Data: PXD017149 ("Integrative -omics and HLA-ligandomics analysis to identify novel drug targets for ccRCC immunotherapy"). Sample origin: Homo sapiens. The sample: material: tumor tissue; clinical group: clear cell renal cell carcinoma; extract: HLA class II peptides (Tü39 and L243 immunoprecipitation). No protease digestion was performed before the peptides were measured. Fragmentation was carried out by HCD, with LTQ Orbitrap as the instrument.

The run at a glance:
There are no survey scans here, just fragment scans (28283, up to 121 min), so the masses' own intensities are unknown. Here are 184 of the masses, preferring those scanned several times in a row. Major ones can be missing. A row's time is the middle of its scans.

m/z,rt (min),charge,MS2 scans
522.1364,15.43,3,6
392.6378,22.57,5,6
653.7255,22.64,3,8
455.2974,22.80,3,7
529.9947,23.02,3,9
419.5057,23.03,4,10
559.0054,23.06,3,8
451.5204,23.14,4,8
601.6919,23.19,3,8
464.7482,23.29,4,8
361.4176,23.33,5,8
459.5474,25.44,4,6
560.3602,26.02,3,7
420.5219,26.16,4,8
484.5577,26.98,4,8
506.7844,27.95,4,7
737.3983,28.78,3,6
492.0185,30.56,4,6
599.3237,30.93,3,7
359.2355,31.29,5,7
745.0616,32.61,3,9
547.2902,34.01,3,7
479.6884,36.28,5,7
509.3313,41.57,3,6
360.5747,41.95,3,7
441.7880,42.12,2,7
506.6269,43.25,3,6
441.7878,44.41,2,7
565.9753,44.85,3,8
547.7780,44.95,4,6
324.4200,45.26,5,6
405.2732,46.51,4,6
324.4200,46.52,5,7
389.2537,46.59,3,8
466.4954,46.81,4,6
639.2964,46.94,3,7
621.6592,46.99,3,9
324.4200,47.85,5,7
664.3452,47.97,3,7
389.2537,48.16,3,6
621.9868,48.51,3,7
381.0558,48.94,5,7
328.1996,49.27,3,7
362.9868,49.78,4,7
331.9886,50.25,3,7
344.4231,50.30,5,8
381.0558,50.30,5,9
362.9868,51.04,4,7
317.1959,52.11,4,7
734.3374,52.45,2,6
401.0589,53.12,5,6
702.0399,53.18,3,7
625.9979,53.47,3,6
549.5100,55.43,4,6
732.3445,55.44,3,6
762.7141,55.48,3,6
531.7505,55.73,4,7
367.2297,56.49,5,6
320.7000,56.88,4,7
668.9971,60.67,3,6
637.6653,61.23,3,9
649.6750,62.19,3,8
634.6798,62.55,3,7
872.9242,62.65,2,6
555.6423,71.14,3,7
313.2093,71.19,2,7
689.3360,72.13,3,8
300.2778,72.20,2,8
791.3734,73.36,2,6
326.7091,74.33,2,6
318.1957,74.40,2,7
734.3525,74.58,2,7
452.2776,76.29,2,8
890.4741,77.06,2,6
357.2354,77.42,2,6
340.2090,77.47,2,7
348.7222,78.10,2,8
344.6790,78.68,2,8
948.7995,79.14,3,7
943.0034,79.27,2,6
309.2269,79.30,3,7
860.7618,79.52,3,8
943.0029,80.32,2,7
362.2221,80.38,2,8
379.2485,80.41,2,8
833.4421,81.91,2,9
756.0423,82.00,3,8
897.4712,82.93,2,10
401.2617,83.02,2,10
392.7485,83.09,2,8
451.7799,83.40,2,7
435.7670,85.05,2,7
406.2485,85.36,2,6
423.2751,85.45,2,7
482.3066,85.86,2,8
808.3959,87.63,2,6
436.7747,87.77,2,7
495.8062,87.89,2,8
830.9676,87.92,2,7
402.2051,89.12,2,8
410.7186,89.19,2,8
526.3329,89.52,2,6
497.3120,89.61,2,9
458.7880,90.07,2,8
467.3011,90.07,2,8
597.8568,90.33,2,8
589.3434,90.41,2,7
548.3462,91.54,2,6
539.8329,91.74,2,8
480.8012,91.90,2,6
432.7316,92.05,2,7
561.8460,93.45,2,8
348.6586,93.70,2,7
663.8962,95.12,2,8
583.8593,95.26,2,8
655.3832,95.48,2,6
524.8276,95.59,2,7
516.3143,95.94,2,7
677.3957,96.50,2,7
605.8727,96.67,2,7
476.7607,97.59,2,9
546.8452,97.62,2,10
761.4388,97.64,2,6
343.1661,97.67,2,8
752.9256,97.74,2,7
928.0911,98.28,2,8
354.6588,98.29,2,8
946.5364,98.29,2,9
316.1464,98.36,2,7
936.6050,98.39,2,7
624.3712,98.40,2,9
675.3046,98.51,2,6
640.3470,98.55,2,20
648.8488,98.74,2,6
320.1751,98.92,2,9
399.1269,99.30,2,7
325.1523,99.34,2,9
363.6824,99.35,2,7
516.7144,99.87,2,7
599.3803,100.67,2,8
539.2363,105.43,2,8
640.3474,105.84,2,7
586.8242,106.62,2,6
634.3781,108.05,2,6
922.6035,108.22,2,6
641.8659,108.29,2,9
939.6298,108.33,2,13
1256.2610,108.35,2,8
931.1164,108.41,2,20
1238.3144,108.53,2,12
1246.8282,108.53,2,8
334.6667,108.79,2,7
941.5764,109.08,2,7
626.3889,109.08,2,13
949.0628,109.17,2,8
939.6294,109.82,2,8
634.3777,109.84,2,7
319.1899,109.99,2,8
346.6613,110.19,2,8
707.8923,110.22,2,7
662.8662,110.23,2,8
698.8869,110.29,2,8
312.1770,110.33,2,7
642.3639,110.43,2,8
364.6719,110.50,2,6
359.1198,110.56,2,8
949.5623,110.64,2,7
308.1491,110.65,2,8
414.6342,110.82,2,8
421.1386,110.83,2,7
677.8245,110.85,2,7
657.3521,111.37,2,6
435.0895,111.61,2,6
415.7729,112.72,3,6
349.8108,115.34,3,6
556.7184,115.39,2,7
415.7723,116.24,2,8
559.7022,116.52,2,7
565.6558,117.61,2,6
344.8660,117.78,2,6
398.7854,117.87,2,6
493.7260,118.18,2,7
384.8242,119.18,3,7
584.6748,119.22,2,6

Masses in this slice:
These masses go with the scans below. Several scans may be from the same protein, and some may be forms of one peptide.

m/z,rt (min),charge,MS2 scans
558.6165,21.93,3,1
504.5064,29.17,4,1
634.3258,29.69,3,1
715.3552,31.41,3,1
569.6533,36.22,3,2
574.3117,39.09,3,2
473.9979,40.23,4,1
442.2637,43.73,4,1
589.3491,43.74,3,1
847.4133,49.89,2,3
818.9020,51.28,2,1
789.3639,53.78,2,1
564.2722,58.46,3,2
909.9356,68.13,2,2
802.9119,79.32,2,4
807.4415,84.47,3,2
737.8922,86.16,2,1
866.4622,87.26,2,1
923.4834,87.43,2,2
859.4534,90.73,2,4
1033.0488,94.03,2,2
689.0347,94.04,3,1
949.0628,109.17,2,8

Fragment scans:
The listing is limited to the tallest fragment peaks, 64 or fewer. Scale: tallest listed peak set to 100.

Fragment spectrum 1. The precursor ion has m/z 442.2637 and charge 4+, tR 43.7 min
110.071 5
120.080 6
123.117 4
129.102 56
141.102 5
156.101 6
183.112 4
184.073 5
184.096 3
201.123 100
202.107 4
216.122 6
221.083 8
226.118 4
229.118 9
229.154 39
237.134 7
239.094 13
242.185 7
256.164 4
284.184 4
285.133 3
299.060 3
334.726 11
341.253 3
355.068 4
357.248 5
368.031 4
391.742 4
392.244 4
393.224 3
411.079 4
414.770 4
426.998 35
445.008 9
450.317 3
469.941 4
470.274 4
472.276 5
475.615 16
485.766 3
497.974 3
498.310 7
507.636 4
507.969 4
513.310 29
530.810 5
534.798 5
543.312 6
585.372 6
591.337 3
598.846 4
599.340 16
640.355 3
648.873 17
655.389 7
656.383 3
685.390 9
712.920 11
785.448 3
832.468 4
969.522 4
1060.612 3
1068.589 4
Identified fragments:
mz,ion
110.071,immonium H
120.080,immonium F
201.123,a2
229.118,b2
229.154,y2
237.134,internal-VH
242.185,internal-IK
285.133,internal-HF
341.253,internal-IKV
357.248,y3
393.224,y7²⁺
472.276,y4
475.615,y12³⁺
530.810,y9²⁺
543.312,y5
599.340,y10²⁺
640.355,y11-NH3²⁺
648.873,y11²⁺
712.920,y12²⁺
785.448,y7
1060.612,y9
First choice: DIIKVHFKNKADKPL - confident
From: Coagulation factor V (F5, P12259)

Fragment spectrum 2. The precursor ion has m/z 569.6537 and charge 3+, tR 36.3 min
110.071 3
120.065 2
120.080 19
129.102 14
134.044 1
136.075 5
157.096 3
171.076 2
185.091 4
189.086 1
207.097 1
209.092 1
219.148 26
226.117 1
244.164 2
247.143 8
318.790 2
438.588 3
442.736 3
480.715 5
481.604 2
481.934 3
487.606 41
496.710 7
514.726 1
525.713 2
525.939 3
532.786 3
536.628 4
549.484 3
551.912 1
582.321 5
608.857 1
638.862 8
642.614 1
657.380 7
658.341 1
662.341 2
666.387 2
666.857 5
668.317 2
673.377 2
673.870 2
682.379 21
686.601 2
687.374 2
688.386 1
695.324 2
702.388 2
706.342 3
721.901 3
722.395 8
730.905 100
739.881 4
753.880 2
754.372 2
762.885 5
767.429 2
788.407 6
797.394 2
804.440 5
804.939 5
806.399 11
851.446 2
Identified fragments: none made
First choice: no peptide assigned

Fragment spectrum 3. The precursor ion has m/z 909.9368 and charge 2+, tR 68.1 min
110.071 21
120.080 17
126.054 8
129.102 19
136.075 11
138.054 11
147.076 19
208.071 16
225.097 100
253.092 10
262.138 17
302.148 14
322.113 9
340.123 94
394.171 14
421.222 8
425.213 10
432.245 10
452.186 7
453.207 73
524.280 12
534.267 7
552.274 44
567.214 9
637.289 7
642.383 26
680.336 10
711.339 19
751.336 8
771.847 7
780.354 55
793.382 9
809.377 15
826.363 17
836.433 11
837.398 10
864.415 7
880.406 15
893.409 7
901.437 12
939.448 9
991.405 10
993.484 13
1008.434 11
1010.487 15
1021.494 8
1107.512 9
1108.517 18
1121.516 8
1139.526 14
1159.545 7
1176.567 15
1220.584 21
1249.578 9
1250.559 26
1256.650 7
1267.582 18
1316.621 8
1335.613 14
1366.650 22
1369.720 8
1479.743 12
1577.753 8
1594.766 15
Identified fragments:
mz,ion
110.071,immonium H
147.076,y1
225.097,b2
253.092,internal-HD
322.113,b3-H2O
340.123,b3
425.213,a4
452.186,internal-DHAQ
453.207,b4
524.280,a5
534.267,b5-H2O
552.274,b5
680.336,b6
711.339,y6
771.847,b14-NH3²⁺
780.354,b14²⁺
809.377,b7
826.363,y7
880.406,b8
939.448,y8
993.484,b9
1010.487,y9
1108.517,b10
1121.516,y10-H2O
1139.526,y10
1249.578,y11-H2O
1250.559,y11-NH3
1267.582,y11
1316.621,b12
1366.650,y12
1479.743,y13
1577.753,y14-NH3
1594.766,y14
First choice: SHDLVQEAIDHAQDLQ - confident
From: Laminin subunit alpha-4 (LAMA4, Q16363)
Further peaks fit a co-eluting peptide: FPGFLENQKDPLAVDK, 2+, precursor 909.48. Ions: y2 262.138, b3 302.148, y4 432.245, y6 642.383, b10 1176.567, y11 1256.650, y12 1369.720

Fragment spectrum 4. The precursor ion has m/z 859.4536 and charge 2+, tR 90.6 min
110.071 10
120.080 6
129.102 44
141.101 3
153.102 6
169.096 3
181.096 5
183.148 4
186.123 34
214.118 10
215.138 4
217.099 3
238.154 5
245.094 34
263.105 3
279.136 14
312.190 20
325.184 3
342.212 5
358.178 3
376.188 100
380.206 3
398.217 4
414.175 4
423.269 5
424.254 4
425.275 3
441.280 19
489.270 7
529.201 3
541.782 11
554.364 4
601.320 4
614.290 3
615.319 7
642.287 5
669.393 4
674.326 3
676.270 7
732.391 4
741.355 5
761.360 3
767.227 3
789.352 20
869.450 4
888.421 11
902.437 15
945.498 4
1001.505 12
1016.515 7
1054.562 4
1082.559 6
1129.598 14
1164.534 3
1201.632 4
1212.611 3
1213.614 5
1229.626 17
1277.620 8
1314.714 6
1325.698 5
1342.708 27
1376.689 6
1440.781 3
Identified fragments:
mz,ion
110.071,immonium H
120.080,immonium F
186.123,a2
214.118,b2
215.138,y2-CH4SO
217.099,internal-PM(ox)-CO
245.094,internal-PM(ox)
279.136,y2
312.190,y3-CH4SO
325.184,b3-NH3
342.212,b3
358.178,y3-H2O
376.188,y3
398.217,internal-HFL
414.175,internal-FEH
423.269,b4-H2O
424.254,b4-NH3
425.275,y4-CH4SO
441.280,b4
489.270,y4
529.201,internal-DFEH
541.782,b9²⁺
554.364,b5
615.319,b10²⁺
669.393,b6
902.437,y7
945.498,b8
1054.562,a9
1082.559,b9
1164.534,y9
1201.632,a10
1213.614,y10-CH4SO
1229.626,b10
1277.620,y10
1314.714,a11
1342.708,b11
1376.689,y11
1440.781,y12-CH4SO
First choice: NVKVLDFEHFLPM(ox)L - confident
From: Myosin light polypeptide 6 (MYL6, P60660)

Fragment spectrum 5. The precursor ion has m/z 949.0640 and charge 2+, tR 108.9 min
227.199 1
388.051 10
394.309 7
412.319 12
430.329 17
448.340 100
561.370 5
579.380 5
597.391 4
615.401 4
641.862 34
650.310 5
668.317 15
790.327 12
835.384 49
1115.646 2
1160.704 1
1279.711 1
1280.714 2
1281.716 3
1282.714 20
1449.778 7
Identified fragments: none made
First choice: not identified

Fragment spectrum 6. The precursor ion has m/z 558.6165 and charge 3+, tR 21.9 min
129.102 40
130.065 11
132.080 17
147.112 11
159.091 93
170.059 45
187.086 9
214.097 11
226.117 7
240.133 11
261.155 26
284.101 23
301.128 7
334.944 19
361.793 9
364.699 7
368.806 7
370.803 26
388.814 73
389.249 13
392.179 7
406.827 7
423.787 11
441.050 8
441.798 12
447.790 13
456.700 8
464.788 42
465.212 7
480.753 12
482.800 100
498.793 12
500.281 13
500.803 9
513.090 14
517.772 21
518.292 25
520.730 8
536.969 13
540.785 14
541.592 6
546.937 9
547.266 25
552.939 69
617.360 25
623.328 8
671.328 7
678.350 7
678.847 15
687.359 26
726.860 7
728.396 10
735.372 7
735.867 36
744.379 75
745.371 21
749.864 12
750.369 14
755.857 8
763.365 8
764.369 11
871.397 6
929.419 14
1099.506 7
Identified fragments:
mz,ion
129.102,y1-H2O
147.112,y1
159.091,immonium W
261.155,y2
284.101,b2-NH3
301.128,b2
364.699,y6-NH3²⁺
389.249,y3
392.179,b6-NH3²⁺
456.700,b7-NH3²⁺
465.212,b7²⁺
500.281,y4-H2O
518.292,y4
520.730,b8-NH3²⁺
552.939,parent-NH3³⁺
617.360,y5
623.328,y10²⁺
678.350,y11-H2O²⁺
678.847,y11-NH3²⁺
687.359,y11²⁺
728.396,y6-NH3
735.372,y12-H2O²⁺
735.867,y12-NH3²⁺
744.379,y12²⁺
755.857,b12-NH3²⁺
764.369,b12²⁺
929.419,b7
First choice: WNQRQSEQVEKNK - confident
From: Clathrin light chain B (CLTB, P09497)

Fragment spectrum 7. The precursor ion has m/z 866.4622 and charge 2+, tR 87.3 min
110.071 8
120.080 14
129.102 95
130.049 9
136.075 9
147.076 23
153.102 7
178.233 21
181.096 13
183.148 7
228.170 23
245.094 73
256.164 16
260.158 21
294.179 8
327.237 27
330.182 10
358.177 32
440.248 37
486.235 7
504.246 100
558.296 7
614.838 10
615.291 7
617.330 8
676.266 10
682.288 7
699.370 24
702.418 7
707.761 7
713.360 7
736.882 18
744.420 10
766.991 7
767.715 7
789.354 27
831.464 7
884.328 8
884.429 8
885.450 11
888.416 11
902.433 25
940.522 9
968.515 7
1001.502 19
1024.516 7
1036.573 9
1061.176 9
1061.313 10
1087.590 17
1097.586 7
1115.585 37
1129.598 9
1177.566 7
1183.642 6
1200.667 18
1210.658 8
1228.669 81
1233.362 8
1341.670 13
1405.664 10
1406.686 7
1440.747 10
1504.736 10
Identified fragments:
mz,ion
110.071,immonium H
120.080,immonium F
130.049,y1-NH3
147.076,y1
228.170,b2
245.094,internal-PM(ox)
260.158,y2
327.237,b3
358.177,internal-LPM(ox)
440.248,y4-CH4SO
486.235,y4-H2O
504.246,y4
558.296,b9²⁺
614.838,b10²⁺
617.330,y5
702.418,b6
736.882,b12²⁺
831.464,b7
884.429,y7-NH3
940.522,a8
968.515,b8
1087.590,a9
1115.585,b9
1177.566,y9
1200.667,a10
1210.658,b10-H2O
1228.669,b10
1341.670,y11-CH4SO
1405.664,y11
1440.747,y12-CH4SO
1504.736,y12
First choice: VKVLDFEHFLPM(ox)LQ - confident
From: Myosin light polypeptide 6 (MYL6, P60660)

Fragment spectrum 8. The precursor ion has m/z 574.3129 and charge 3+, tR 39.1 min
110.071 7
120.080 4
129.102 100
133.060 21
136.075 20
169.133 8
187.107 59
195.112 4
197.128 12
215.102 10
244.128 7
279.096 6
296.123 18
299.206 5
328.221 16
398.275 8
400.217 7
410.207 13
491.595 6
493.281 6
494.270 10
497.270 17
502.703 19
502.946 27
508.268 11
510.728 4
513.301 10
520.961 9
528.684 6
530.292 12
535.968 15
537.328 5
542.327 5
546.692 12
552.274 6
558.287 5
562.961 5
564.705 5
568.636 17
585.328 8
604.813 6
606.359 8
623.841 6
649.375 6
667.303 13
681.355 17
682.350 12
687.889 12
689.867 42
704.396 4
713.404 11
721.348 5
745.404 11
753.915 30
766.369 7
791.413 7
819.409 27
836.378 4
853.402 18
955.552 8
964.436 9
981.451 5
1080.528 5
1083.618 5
Identified fragments:
mz,ion
133.060,y1
136.075,immonium Y
187.107,a2
215.102,b2
244.128,internal-DK
279.096,y2-NH3
296.123,y2
299.206,internal-KGI
398.275,internal-VKGI
400.217,b4
502.946,y13³⁺
513.301,b5
535.968,y14³⁺
552.274,y4
568.636,parent-NH3³⁺
585.328,b11²⁺
604.813,y10²⁺
649.375,b12²⁺
667.303,y5
681.355,y12-NH3²⁺
689.867,y12²⁺
704.396,b13-H2O²⁺
713.404,b13²⁺
745.404,y13-NH3²⁺
753.915,y13²⁺
766.369,y6
836.378,y7-NH3
853.402,y7
955.552,b9
964.436,y8-NH3
981.451,y8
1080.528,y9
First choice: DVKGIKVQSVDKQYN - confident
From: Laminin subunit alpha-4 (LAMA4, Q16363)

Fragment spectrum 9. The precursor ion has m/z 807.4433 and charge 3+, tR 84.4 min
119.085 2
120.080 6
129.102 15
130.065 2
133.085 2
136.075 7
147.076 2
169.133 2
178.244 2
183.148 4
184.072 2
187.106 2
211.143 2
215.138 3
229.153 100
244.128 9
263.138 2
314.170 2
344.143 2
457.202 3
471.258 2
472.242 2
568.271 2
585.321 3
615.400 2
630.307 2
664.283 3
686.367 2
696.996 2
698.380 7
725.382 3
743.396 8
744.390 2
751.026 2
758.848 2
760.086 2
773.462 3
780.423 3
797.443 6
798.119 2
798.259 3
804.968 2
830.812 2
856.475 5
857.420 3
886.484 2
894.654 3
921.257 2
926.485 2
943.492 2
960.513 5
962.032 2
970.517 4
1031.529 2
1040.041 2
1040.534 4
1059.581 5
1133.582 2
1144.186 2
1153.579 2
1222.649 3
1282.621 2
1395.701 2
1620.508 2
Identified fragments:
mz,ion
136.075,immonium Y
211.143,y2-H2O
229.153,y2
244.128,internal-KD
263.138,internal-VY
344.143,internal-DVE
457.202,internal-NDNL
471.258,b4
472.242,b8-NH3²⁺
568.271,b5-NH3
698.380,b6
725.382,b12²⁺
780.423,b7-NH3
797.443,b7
943.492,b8-NH3
960.513,b8
1031.529,b18-NH3²⁺
1040.041,b18²⁺
1040.534,b18²⁺ iso1
1059.581,b9
1222.649,b10
First choice: IKNDNLVYVYNLGTKDVEIPL - probable
From: Laminin subunit alpha-4 (LAMA4, Q16363)

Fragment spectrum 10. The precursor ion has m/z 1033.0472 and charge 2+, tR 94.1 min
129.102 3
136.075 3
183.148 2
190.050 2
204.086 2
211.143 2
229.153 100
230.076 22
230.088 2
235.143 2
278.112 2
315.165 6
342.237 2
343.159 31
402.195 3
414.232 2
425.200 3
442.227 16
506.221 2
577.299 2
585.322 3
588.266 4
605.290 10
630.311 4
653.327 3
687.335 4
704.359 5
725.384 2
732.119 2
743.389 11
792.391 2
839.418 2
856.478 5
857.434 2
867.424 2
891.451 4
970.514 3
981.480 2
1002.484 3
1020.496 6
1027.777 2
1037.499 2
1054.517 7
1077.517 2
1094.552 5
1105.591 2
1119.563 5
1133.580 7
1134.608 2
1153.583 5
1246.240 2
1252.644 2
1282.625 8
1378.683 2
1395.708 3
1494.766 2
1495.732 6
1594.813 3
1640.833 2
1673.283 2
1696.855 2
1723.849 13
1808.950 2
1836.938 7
Against scan 9, the neutral mass is about 355.23 Da lighter. Shared peaks include that scan's y2. Shifted by that mass: scan 9's b6 to 343.159 (b3 here), b8 to 605.290 (b5 here), b9 to 704.359 (b6 here), b10 to 867.424 (b7 here).
Identified fragments:
mz,ion
136.075,immonium Y
211.143,y2-H2O
229.153,y2
230.076,b2
278.112,internal-YN
315.165,a3
342.237,y3
343.159,b3
402.195,internal-GTKD
414.232,a4
425.200,b4-NH3
442.227,b4
577.299,a5
588.266,b5-NH3
605.290,b5
687.335,b6-NH3
704.359,b6
867.424,b7
1077.517,b9-NH3
1094.552,b9
1495.732,b13
1594.813,b14
1723.849,b15
1836.938,b16
First choice: DNLVYVYNLGTKDVEIPL - confident
From: Laminin subunit alpha-4 (LAMA4, Q16363)

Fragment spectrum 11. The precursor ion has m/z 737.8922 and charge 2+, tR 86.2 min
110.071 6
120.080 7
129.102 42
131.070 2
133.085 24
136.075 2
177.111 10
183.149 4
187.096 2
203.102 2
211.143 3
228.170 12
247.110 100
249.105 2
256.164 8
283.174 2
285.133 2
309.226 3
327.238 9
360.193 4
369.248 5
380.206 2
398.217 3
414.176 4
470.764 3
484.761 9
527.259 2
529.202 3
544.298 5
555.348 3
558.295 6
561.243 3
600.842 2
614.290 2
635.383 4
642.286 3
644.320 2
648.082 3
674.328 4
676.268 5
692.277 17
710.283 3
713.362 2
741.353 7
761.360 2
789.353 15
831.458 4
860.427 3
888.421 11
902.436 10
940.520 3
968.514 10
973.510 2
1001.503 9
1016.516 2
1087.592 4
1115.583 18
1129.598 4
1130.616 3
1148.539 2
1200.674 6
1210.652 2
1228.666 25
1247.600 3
Relative to scan 7, the neutral mass is about 257.14 Da lighter. The peaks in common include that scan's b2, b3, b7, b8, b9, b9²⁺ and b10. Shifted by that mass: scan 7's y4 to 247.110 (y2 here), y5 to 360.193 (y3 here), y11 to 1148.539 (y9 here), y12 to 1247.600 (y10 here).
Identified fragments:
mz,ion
110.071,immonium H
120.080,immonium F
211.143,b2-NH3
228.170,b2
247.110,y2
285.133,internal-HF
309.226,b3-H2O
327.238,b3
360.193,y3
398.217,internal-HFL
414.176,internal-FEH
484.761,b8²⁺
527.259,internal-EHFL
529.202,internal-DFEH
555.348,b5
558.295,b9²⁺
561.243,internal-FEHF
644.320,y5
831.458,b7
940.520,a8
968.514,b8
1087.592,a9
1115.583,b9
1148.539,y9
1200.674,a10
1210.652,b10-H2O
1228.666,b10
1247.600,y10
First choice: VKVLDFEHFLPM - confident
From: Myosin light polypeptide 6 (MYL6, P60660)

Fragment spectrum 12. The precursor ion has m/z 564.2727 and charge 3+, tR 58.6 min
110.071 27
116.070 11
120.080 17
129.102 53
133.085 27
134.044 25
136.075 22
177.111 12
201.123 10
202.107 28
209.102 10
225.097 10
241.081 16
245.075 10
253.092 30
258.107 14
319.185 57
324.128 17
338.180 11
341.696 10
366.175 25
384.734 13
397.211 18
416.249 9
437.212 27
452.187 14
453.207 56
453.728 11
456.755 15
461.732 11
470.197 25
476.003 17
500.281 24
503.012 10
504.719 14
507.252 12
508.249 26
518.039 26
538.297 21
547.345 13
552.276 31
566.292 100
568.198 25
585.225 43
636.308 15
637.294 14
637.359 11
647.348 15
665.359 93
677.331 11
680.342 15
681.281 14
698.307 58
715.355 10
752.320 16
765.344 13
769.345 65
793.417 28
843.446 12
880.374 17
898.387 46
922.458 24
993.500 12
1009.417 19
Identified fragments:
mz,ion
110.071,immonium H
134.044,y1
201.123,b2
209.102,internal-HA
225.097,internal-SH
245.075,y2-NH3
253.092,internal-HD
258.107,internal-QE
324.128,internal-DHA
338.180,b3
366.175,internal-HDL
397.211,b7²⁺
437.212,internal-AIDH
452.187,y4-H2O
453.207,b4
461.732,b8²⁺
470.197,y4
504.719,y9-H2O²⁺
538.297,a5
566.292,b5
568.198,y5-NH3
585.225,y5
647.348,b6-H2O
665.359,b6
681.281,y6-NH3
698.307,y6
715.355,b13²⁺
752.320,y7-NH3
769.345,y7
793.417,b7
880.374,y8-H2O
898.387,y8
922.458,b8
993.500,b9
1009.417,y9-NH3
First choice: LSHDLVQEAIDHAQD - confident
From: Laminin subunit alpha-4 (LAMA4, Q16363)

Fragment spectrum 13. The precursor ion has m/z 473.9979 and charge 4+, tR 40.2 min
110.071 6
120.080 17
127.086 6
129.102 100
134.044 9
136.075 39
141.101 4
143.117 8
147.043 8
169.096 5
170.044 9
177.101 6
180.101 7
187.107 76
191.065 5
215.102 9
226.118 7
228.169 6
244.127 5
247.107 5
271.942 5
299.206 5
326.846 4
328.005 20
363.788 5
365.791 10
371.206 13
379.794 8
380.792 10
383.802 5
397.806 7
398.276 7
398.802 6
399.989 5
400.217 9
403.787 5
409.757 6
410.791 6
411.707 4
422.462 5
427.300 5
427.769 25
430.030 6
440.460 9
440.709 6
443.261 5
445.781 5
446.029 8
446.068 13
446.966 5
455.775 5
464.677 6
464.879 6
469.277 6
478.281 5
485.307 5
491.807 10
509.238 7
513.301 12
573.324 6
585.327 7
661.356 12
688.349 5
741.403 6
Compared with scan 8, the neutral mass is about 172.05 Da heavier. The peaks in common include that scan's b2, b4, b5 and b11²⁺.
Identified fragments:
mz,ion
136.075,immonium Y
187.107,a2
191.065,y2
215.102,b2
299.206,internal-KGI
398.276,internal-VKGI
400.217,b4
427.300,internal-KGIK
443.261,internal-KVQS
469.277,b9-H2O²⁺
478.281,b9²⁺
485.307,a5
513.301,b5
585.327,b11²⁺
First choice: DVKGIKVQSVDKQYNDG - probable
From: Laminin subunit alpha-4 (LAMA4, Q16363)

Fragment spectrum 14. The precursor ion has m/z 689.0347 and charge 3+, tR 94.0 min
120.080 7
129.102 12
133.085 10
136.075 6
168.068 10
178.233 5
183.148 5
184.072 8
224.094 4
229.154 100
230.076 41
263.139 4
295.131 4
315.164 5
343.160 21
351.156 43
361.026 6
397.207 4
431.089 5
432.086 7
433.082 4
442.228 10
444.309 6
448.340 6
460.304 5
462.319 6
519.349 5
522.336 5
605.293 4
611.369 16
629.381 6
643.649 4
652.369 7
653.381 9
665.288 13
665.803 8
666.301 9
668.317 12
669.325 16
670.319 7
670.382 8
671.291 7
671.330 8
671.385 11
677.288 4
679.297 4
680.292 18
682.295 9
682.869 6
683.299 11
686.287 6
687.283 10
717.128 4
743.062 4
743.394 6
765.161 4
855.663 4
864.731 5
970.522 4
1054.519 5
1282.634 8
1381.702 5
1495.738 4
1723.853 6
The same neutral mass as scan 10, in a different charge state and at about the same time. Recurring here: that scan's b2, b3, b4, b5, b13, b15 and y2.
Identified fragments:
mz,ion
136.075,immonium Y
229.154,y2
230.076,b2
315.164,a3
343.160,b3
442.228,b4
605.293,b5
1495.738,b13
1723.853,b15
First choice: DNLVYVYNLGTKDVEIPL - probable
From: Laminin subunit alpha-4 (LAMA4, Q16363)

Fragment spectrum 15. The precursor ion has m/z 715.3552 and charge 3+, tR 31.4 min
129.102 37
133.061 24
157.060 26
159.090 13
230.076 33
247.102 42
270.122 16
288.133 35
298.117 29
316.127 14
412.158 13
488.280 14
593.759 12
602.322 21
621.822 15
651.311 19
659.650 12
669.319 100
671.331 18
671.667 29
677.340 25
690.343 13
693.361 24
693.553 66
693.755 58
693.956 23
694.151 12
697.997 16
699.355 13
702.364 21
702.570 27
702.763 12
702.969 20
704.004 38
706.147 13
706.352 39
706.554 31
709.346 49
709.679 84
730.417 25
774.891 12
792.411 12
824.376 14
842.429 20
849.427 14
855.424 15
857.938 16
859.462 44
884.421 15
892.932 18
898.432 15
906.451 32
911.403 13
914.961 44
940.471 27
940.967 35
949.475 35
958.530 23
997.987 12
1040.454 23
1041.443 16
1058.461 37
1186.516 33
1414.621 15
Identified fragments:
mz,ion
133.061,y1
159.090,immonium W
230.076,y2-NH3
247.102,y2
288.133,a2
298.117,b2-H2O
316.127,b2
412.158,b3-H2O
488.280,y4
593.759,b9²⁺
602.322,y5
709.346,parent-H2O³⁺
709.679,parent-NH3³⁺
730.417,y6
824.376,b6-H2O
842.429,y7-NH3
849.427,y14-NH3²⁺
857.938,y14²⁺
859.462,y7
884.421,b14-NH3²⁺
892.932,b14²⁺
906.451,y15-NH3²⁺
911.403,b7-H2O
914.961,y15²⁺
940.471,b15-H2O²⁺
940.967,b15-NH3²⁺
949.475,b15²⁺
958.530,y8
997.987,b16-NH3²⁺
1040.454,b8-H2O
1041.443,b8-NH3
1058.461,b8
1186.516,b9
1414.621,b11
First choice: EWNQRQSEQVEKNKINN - confident
From: Clathrin light chain B (CLTB, P09497)

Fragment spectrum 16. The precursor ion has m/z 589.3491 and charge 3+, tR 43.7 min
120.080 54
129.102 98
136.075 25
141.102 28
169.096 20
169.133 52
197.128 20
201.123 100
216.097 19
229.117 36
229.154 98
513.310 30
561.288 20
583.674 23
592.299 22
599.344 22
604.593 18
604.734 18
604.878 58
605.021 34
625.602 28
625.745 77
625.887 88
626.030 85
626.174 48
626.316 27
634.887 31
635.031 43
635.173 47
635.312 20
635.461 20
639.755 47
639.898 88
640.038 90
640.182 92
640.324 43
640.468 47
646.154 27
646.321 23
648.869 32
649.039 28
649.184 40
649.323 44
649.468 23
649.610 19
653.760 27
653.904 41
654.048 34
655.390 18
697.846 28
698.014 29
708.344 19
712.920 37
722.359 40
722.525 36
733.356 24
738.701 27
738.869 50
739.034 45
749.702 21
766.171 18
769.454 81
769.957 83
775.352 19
The same neutral mass as scan 1, in a different charge state and at about the same time. Shared peaks include scan 1's b2, y2, y10²⁺, y11²⁺ and y12²⁺.
Identified fragments:
mz,ion
120.080,immonium F
201.123,a2
229.117,b2
229.154,y2
513.310,y13³⁺
583.674,parent-NH3³⁺
599.344,y10²⁺
648.869,y11²⁺
712.920,y12²⁺
769.454,b13²⁺
769.957,b13²⁺ iso1
First choice: DIIKVHFKNKADKPL - probable
From: Coagulation factor V (F5, P12259)

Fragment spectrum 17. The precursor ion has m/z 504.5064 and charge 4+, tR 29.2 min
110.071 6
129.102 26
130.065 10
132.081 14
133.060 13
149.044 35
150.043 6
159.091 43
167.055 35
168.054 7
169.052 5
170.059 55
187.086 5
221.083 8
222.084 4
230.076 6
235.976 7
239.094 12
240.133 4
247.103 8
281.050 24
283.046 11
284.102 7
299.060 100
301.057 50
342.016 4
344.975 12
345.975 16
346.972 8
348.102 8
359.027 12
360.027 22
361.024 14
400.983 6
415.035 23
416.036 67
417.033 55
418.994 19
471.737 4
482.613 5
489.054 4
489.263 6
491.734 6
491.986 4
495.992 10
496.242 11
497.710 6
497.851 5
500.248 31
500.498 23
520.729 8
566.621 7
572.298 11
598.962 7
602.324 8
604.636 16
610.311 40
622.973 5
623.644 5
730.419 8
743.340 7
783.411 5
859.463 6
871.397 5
Against scan 15, this peptide measures about 129.05 Da lighter. The peaks in common include scan 15's y1, y2, y5, y6 and y7.
Identified fragments:
mz,ion
133.060,y1
159.091,immonium W
230.076,y2-NH3
247.103,y2
284.102,b2-NH3
500.248,parent-NH3⁴⁺
500.498,parent-NH3⁴⁺ iso1
520.729,b8-NH3²⁺
572.298,y14³⁺
602.324,y5
610.311,y15³⁺
730.419,y6
859.463,y7
First choice: WNQRQSEQVEKNKINN - probable
From: Clathrin light chain B (CLTB, P09497)

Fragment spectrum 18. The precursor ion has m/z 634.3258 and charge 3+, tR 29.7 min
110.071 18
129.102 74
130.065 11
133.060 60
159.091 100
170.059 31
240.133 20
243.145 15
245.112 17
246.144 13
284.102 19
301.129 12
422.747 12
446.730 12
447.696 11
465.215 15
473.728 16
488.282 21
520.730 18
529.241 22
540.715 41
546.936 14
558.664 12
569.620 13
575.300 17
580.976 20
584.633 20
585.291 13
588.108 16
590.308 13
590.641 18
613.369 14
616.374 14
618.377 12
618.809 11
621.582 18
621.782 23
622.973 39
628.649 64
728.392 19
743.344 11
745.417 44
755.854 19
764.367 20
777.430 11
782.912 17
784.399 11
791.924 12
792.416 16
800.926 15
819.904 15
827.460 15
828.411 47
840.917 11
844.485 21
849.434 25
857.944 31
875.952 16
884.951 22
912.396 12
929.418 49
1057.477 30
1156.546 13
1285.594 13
Against scan 17, this peptide measures about 114.04 Da lighter. Recurring here: scan 17's y1. Shifted by that mass: that scan's y5 to 488.282 (y4 here), y6 to 616.374 (y5 here), y7 to 745.417 (y6 here).
Identified fragments:
mz,ion
133.060,y1
159.091,immonium W
243.145,internal-KN
246.144,y2
284.102,b2-NH3
301.129,b2
422.747,y7²⁺
465.215,b7²⁺
488.282,y4
520.730,b8-NH3²⁺
529.241,b8²⁺
585.291,b4
616.374,y5
628.649,parent-NH3³⁺
728.392,y6-NH3
745.417,y6
755.854,b12-NH3²⁺
764.367,b12²⁺
791.924,y13-H2O²⁺
792.416,y13-NH3²⁺
800.926,y13²⁺
819.904,b13-NH3²⁺
827.460,y7-NH3
828.411,b13²⁺
844.485,y7
849.434,y14-NH3²⁺
857.944,y14²⁺
875.952,b14-H2O²⁺
884.951,b14²⁺
912.396,b7-NH3
929.418,b7
1057.477,b8
1156.546,b9
1285.594,b10
First choice: WNQRQSEQVEKNKIN - confident
From: Clathrin light chain B (CLTB, P09497)

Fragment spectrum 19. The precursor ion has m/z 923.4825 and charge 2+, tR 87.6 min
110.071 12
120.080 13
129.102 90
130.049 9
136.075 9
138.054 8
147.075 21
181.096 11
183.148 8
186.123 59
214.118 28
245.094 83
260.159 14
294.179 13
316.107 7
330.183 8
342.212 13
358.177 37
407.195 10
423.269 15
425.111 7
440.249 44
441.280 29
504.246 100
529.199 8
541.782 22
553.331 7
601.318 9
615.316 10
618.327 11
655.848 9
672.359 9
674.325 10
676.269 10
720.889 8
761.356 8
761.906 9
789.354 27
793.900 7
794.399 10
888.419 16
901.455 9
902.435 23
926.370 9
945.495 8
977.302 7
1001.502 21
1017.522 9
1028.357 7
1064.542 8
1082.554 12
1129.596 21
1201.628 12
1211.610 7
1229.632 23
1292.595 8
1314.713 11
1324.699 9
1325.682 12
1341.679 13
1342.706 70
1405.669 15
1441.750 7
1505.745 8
Against scan 7, this peptide measures about 114.04 Da heavier. The peaks in common include scan 7's y1, y2, y4 and y11. Moved by the same mass: that scan's b2 to 342.212 (b3 here), b3 to 441.280 (b4 here), b7 to 945.495 (b8 here), b8 to 1082.554 (b9 here), b9 to 1229.632 (b10 here).
Identified fragments:
mz,ion
110.071,immonium H
120.080,immonium F
130.049,y1-NH3
147.075,y1
186.123,a2
214.118,b2
245.094,internal-PM(ox)
260.159,y2
342.212,b3
358.177,internal-LPM(ox)
407.195,y3
423.269,b4-H2O
440.249,y4-CH4SO
441.280,b4
504.246,y4
529.199,internal-DFEH
541.782,b9²⁺
553.331,y5-CH4SO
615.316,b10²⁺
793.900,b13²⁺
794.399,b13²⁺ iso1
901.455,y7
945.495,b8
1064.542,b9-H2O
1082.554,b9
1201.628,a10
1211.610,b10-H2O
1229.632,b10
1292.595,y10
1314.713,a11
1324.699,b11-H2O
1325.682,b11-NH3
1341.679,y11-CH4SO
1342.706,b11
1405.669,y11
First choice: NVKVLDFEHFLPM(ox)LQ - confident
From: Myosin light polypeptide 6 (MYL6, P60660)

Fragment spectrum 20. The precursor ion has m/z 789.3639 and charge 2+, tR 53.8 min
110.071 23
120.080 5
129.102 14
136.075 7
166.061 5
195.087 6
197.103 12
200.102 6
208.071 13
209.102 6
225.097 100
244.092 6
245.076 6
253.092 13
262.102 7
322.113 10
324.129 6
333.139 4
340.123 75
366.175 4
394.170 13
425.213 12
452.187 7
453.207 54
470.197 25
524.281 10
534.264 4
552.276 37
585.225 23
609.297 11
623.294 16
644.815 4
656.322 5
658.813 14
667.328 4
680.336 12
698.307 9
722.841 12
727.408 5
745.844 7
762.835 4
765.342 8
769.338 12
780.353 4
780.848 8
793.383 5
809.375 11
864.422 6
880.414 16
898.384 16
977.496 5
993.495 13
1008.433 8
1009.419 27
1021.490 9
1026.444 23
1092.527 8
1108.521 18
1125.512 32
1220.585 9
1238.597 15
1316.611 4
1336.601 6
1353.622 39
Relative to scan 12, this peptide measures about 113.08 Da lighter. Shared peaks include scan 12's y4, y5, y6, y7 and y8. Moved by the same mass: scan 12's b3 to 225.097 (b2 here), b4 to 340.123 (b3 here), b5 to 453.207 (b4 here), b6 to 552.276 (b5 here), b7 to 680.336 (b6 here).
Identified fragments:
mz,ion
110.071,immonium H
197.103,a2
200.102,internal-AQ
209.102,internal-HA
225.097,b2
244.092,y2-H2O
245.076,y2-NH3
253.092,internal-HD
262.102,y2
322.113,b3-H2O
324.129,internal-DHA
333.139,y3
340.123,b3
366.175,internal-HDL
425.213,a4
452.187,y4-H2O
453.207,b4
470.197,y4
524.281,a5
534.264,b5-H2O
552.276,b5
585.225,y5
623.294,b11²⁺
658.813,b12²⁺
680.336,b6
698.307,y6
722.841,b13²⁺
745.844,y13²⁺
769.338,y7
780.353,parent-H2O²⁺
780.848,parent-NH3²⁺
809.375,b7
880.414,b8
898.384,y8
993.495,b9
1008.433,y9-H2O
1009.419,y9-NH3
1026.444,y9
1108.521,b10
1125.512,y10
1220.585,y11-H2O
1238.597,y11
1316.611,b12
1336.601,y12-NH3
1353.622,y12
First choice: SHDLVQEAIDHAQD - confident
From: Laminin subunit alpha-4 (LAMA4, Q16363)

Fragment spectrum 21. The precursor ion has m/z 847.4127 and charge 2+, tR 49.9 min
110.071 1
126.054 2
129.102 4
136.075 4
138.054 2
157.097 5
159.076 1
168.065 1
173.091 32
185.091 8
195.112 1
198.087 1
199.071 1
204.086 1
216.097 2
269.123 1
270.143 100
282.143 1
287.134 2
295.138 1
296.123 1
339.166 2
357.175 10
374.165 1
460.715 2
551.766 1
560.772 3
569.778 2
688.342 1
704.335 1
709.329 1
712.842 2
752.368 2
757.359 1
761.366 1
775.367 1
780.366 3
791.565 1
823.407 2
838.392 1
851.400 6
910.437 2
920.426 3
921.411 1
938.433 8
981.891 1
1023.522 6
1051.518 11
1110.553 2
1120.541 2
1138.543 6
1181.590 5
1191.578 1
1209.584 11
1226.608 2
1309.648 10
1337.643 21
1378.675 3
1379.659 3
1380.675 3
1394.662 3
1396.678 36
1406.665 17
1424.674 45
Identified fragments:
mz,ion
136.075,immonium Y
157.097,internal-SP-CO
159.076,internal-AS
173.091,y2
185.091,internal-SP
195.112,internal-PP
198.087,internal-QS-H2O
216.097,internal-QS
269.123,internal-SAQ-H2O
270.143,y3
282.143,internal-SPP
287.134,internal-SAQ
339.166,y4-H2O
357.175,y4
374.165,internal-SAQS
460.715,b8-H2O²⁺
560.772,b10-H2O²⁺
569.778,b10²⁺
688.342,internal-PREYAA
709.329,b5
712.842,b13²⁺
752.368,b14-H2O²⁺
757.359,y15-NH3²⁺
761.366,b14²⁺
780.366,b6
823.407,a7
851.400,b7
910.437,a8
920.426,b8-H2O
921.411,b8-NH3
938.433,b8
1023.522,a9
1051.518,b9
1110.553,a10
1120.541,b10-H2O
1138.543,b10
1181.590,a11
1191.578,b11-H2O
1209.584,b11
1309.648,a12
1337.643,b12
1396.678,a13
1406.665,b13-H2O
1424.674,b13
First choice: YPREYAASISAQSPPG - confident
From: Protocadherin-16 (DCHS1, Q96JQ0)

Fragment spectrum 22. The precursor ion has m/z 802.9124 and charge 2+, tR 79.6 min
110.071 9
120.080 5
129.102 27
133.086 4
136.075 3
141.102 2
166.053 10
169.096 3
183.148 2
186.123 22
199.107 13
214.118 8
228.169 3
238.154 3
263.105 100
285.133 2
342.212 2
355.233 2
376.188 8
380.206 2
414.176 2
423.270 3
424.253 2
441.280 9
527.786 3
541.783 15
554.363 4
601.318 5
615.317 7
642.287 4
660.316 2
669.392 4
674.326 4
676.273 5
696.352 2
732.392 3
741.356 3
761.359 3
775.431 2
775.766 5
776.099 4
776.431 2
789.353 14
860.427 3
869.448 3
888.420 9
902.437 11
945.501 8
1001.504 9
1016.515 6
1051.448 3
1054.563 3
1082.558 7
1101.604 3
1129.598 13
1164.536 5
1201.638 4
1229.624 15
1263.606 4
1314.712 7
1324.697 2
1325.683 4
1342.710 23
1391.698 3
Relative to scan 4, the neutral mass is about 113.08 Da lighter. Shared peaks include scan 4's b5, b6, b8, b9, b9²⁺, b10, b10²⁺ and b11. Shifted by that mass: that scan's y2 to 166.053 (y1 here), y3 to 263.105 (y2 here), y4 to 376.188 (y3 here), y7 to 789.353 (y6 here), y9 to 1051.448 (y8 here).
Identified fragments:
mz,ion
110.071,immonium H
120.080,immonium F
166.053,y1
186.123,a2
199.107,y2-CH4SO
214.118,b2
228.169,internal-VK
263.105,y2
285.133,internal-HF
342.212,b3
376.188,y3
414.176,internal-FEH
423.270,b4-H2O
424.253,b4-NH3
441.280,b4
541.783,b9²⁺
554.363,b5
615.317,b10²⁺
660.316,y5
669.392,b6
696.352,y11²⁺
789.353,y6
945.501,b8
1051.448,y8
1054.563,a9
1082.558,b9
1164.536,y9
1201.638,a10
1229.624,b10
1263.606,y10
1314.712,a11
1324.697,b11-H2O
1325.683,b11-NH3
1342.710,b11
1391.698,y11
First choice: NVKVLDFEHFLPM(ox) - confident
From: Myosin light polypeptide 6 (MYL6, P60660)

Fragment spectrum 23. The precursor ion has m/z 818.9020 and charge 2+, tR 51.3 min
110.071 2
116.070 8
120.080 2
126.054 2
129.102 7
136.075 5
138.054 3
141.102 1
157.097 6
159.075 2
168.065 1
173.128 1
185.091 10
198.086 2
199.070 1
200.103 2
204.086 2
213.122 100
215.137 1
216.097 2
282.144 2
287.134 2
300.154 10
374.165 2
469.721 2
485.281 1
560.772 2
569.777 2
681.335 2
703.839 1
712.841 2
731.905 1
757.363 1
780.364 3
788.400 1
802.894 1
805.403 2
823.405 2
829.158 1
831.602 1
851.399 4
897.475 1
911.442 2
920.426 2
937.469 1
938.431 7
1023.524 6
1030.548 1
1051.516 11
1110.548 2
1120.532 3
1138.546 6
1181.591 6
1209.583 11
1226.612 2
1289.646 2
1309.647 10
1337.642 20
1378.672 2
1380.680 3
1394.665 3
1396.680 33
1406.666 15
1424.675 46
Relative to scan 21, the neutral mass is about 57.02 Da lighter. The peaks in common include that scan's b8, b9, b10, b10²⁺, b11, b12, b13 and b13²⁺. Shifted by that mass: scan 21's y2 to 116.070 (y1 here), y3 to 213.122 (y2 here), y4 to 300.154 (y3 here).
Identified fragments:
mz,ion
116.070,y1
136.075,immonium Y
157.097,internal-SP-CO
159.075,internal-AS
185.091,internal-SP
198.086,internal-QS-H2O
200.103,internal-AQ
213.122,y2
216.097,internal-QS
282.144,y3-H2O
287.134,internal-SAQ
300.154,y3
374.165,internal-SAQS
469.721,b8²⁺
560.772,b10-H2O²⁺
569.777,b10²⁺
703.839,b13-H2O²⁺
712.841,b13²⁺
780.364,b6
823.405,a7
851.399,b7
911.442,y10-NH3
920.426,b8-H2O
938.431,b8
1023.524,a9
1051.516,b9
1110.548,a10
1120.532,b10-H2O
1138.546,b10
1181.591,a11
1209.583,b11
1309.647,a12
1337.642,b12
1396.680,a13
1406.666,b13-H2O
1424.675,b13
First choice: YPREYAASISAQSPP - confident
From: Protocadherin-16 (DCHS1, Q96JQ0)

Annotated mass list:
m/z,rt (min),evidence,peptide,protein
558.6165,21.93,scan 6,WNQRQSEQVEKNK,CLTB
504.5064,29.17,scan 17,WNQRQSEQVEKNKINN,CLTB
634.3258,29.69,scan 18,WNQRQSEQVEKNKIN,CLTB
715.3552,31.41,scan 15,EWNQRQSEQVEKNKINN,CLTB
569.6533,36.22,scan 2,not assigned,-
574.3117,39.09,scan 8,DVKGIKVQSVDKQYN,LAMA4
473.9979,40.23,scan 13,DVKGIKVQSVDKQYNDG,LAMA4
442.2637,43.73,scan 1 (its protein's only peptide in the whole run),DIIKVHFKNKADKPL,F5 (rests on one peptide)
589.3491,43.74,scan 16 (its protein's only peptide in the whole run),DIIKVHFKNKADKPL,F5 (rests on one peptide)
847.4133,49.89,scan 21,YPREYAASISAQSPPG,DCHS1
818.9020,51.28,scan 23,YPREYAASISAQSPP,DCHS1
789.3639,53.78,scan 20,SHDLVQEAIDHAQD,LAMA4
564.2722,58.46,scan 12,LSHDLVQEAIDHAQD,LAMA4
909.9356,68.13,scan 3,SHDLVQEAIDHAQDLQ,LAMA4
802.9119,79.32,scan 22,NVKVLDFEHFLPM(ox),MYL6
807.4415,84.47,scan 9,IKNDNLVYVYNLGTKDVEIPL,LAMA4
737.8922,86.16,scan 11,VKVLDFEHFLPM,MYL6
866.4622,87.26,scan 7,VKVLDFEHFLPM(ox)LQ,MYL6
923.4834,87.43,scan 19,NVKVLDFEHFLPM(ox)LQ,MYL6
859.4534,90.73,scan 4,NVKVLDFEHFLPM(ox)L,MYL6
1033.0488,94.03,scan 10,DNLVYVYNLGTKDVEIPL,LAMA4
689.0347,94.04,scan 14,DNLVYVYNLGTKDVEIPL,LAMA4
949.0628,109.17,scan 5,not assigned,-

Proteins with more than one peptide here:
- Scans 3, 8, 9, 10, 12, 13, 14 and 20: 7 peptides of Laminin subunit alpha-4 (LAMA4, Q16363). These scans cover residues 582-598, 899-919 and 1294-1310 of its 1823 residues.
- Scans 4, 7, 11, 19 and 22: 5 peptides of Myosin light polypeptide 6 (MYL6, P60660). These scans cover residues 61-75 of its 151 residues.
- Scans 6, 15, 17 and 18: 4 peptides of Clathrin light chain B (CLTB, P09497). These scans cover residues 138-154 of its 229 residues.
- Scans 21 and 23: 2 peptides of Protocadherin-16 (DCHS1, Q96JQ0). These scans cover residues 686-701 of its 3298 residues.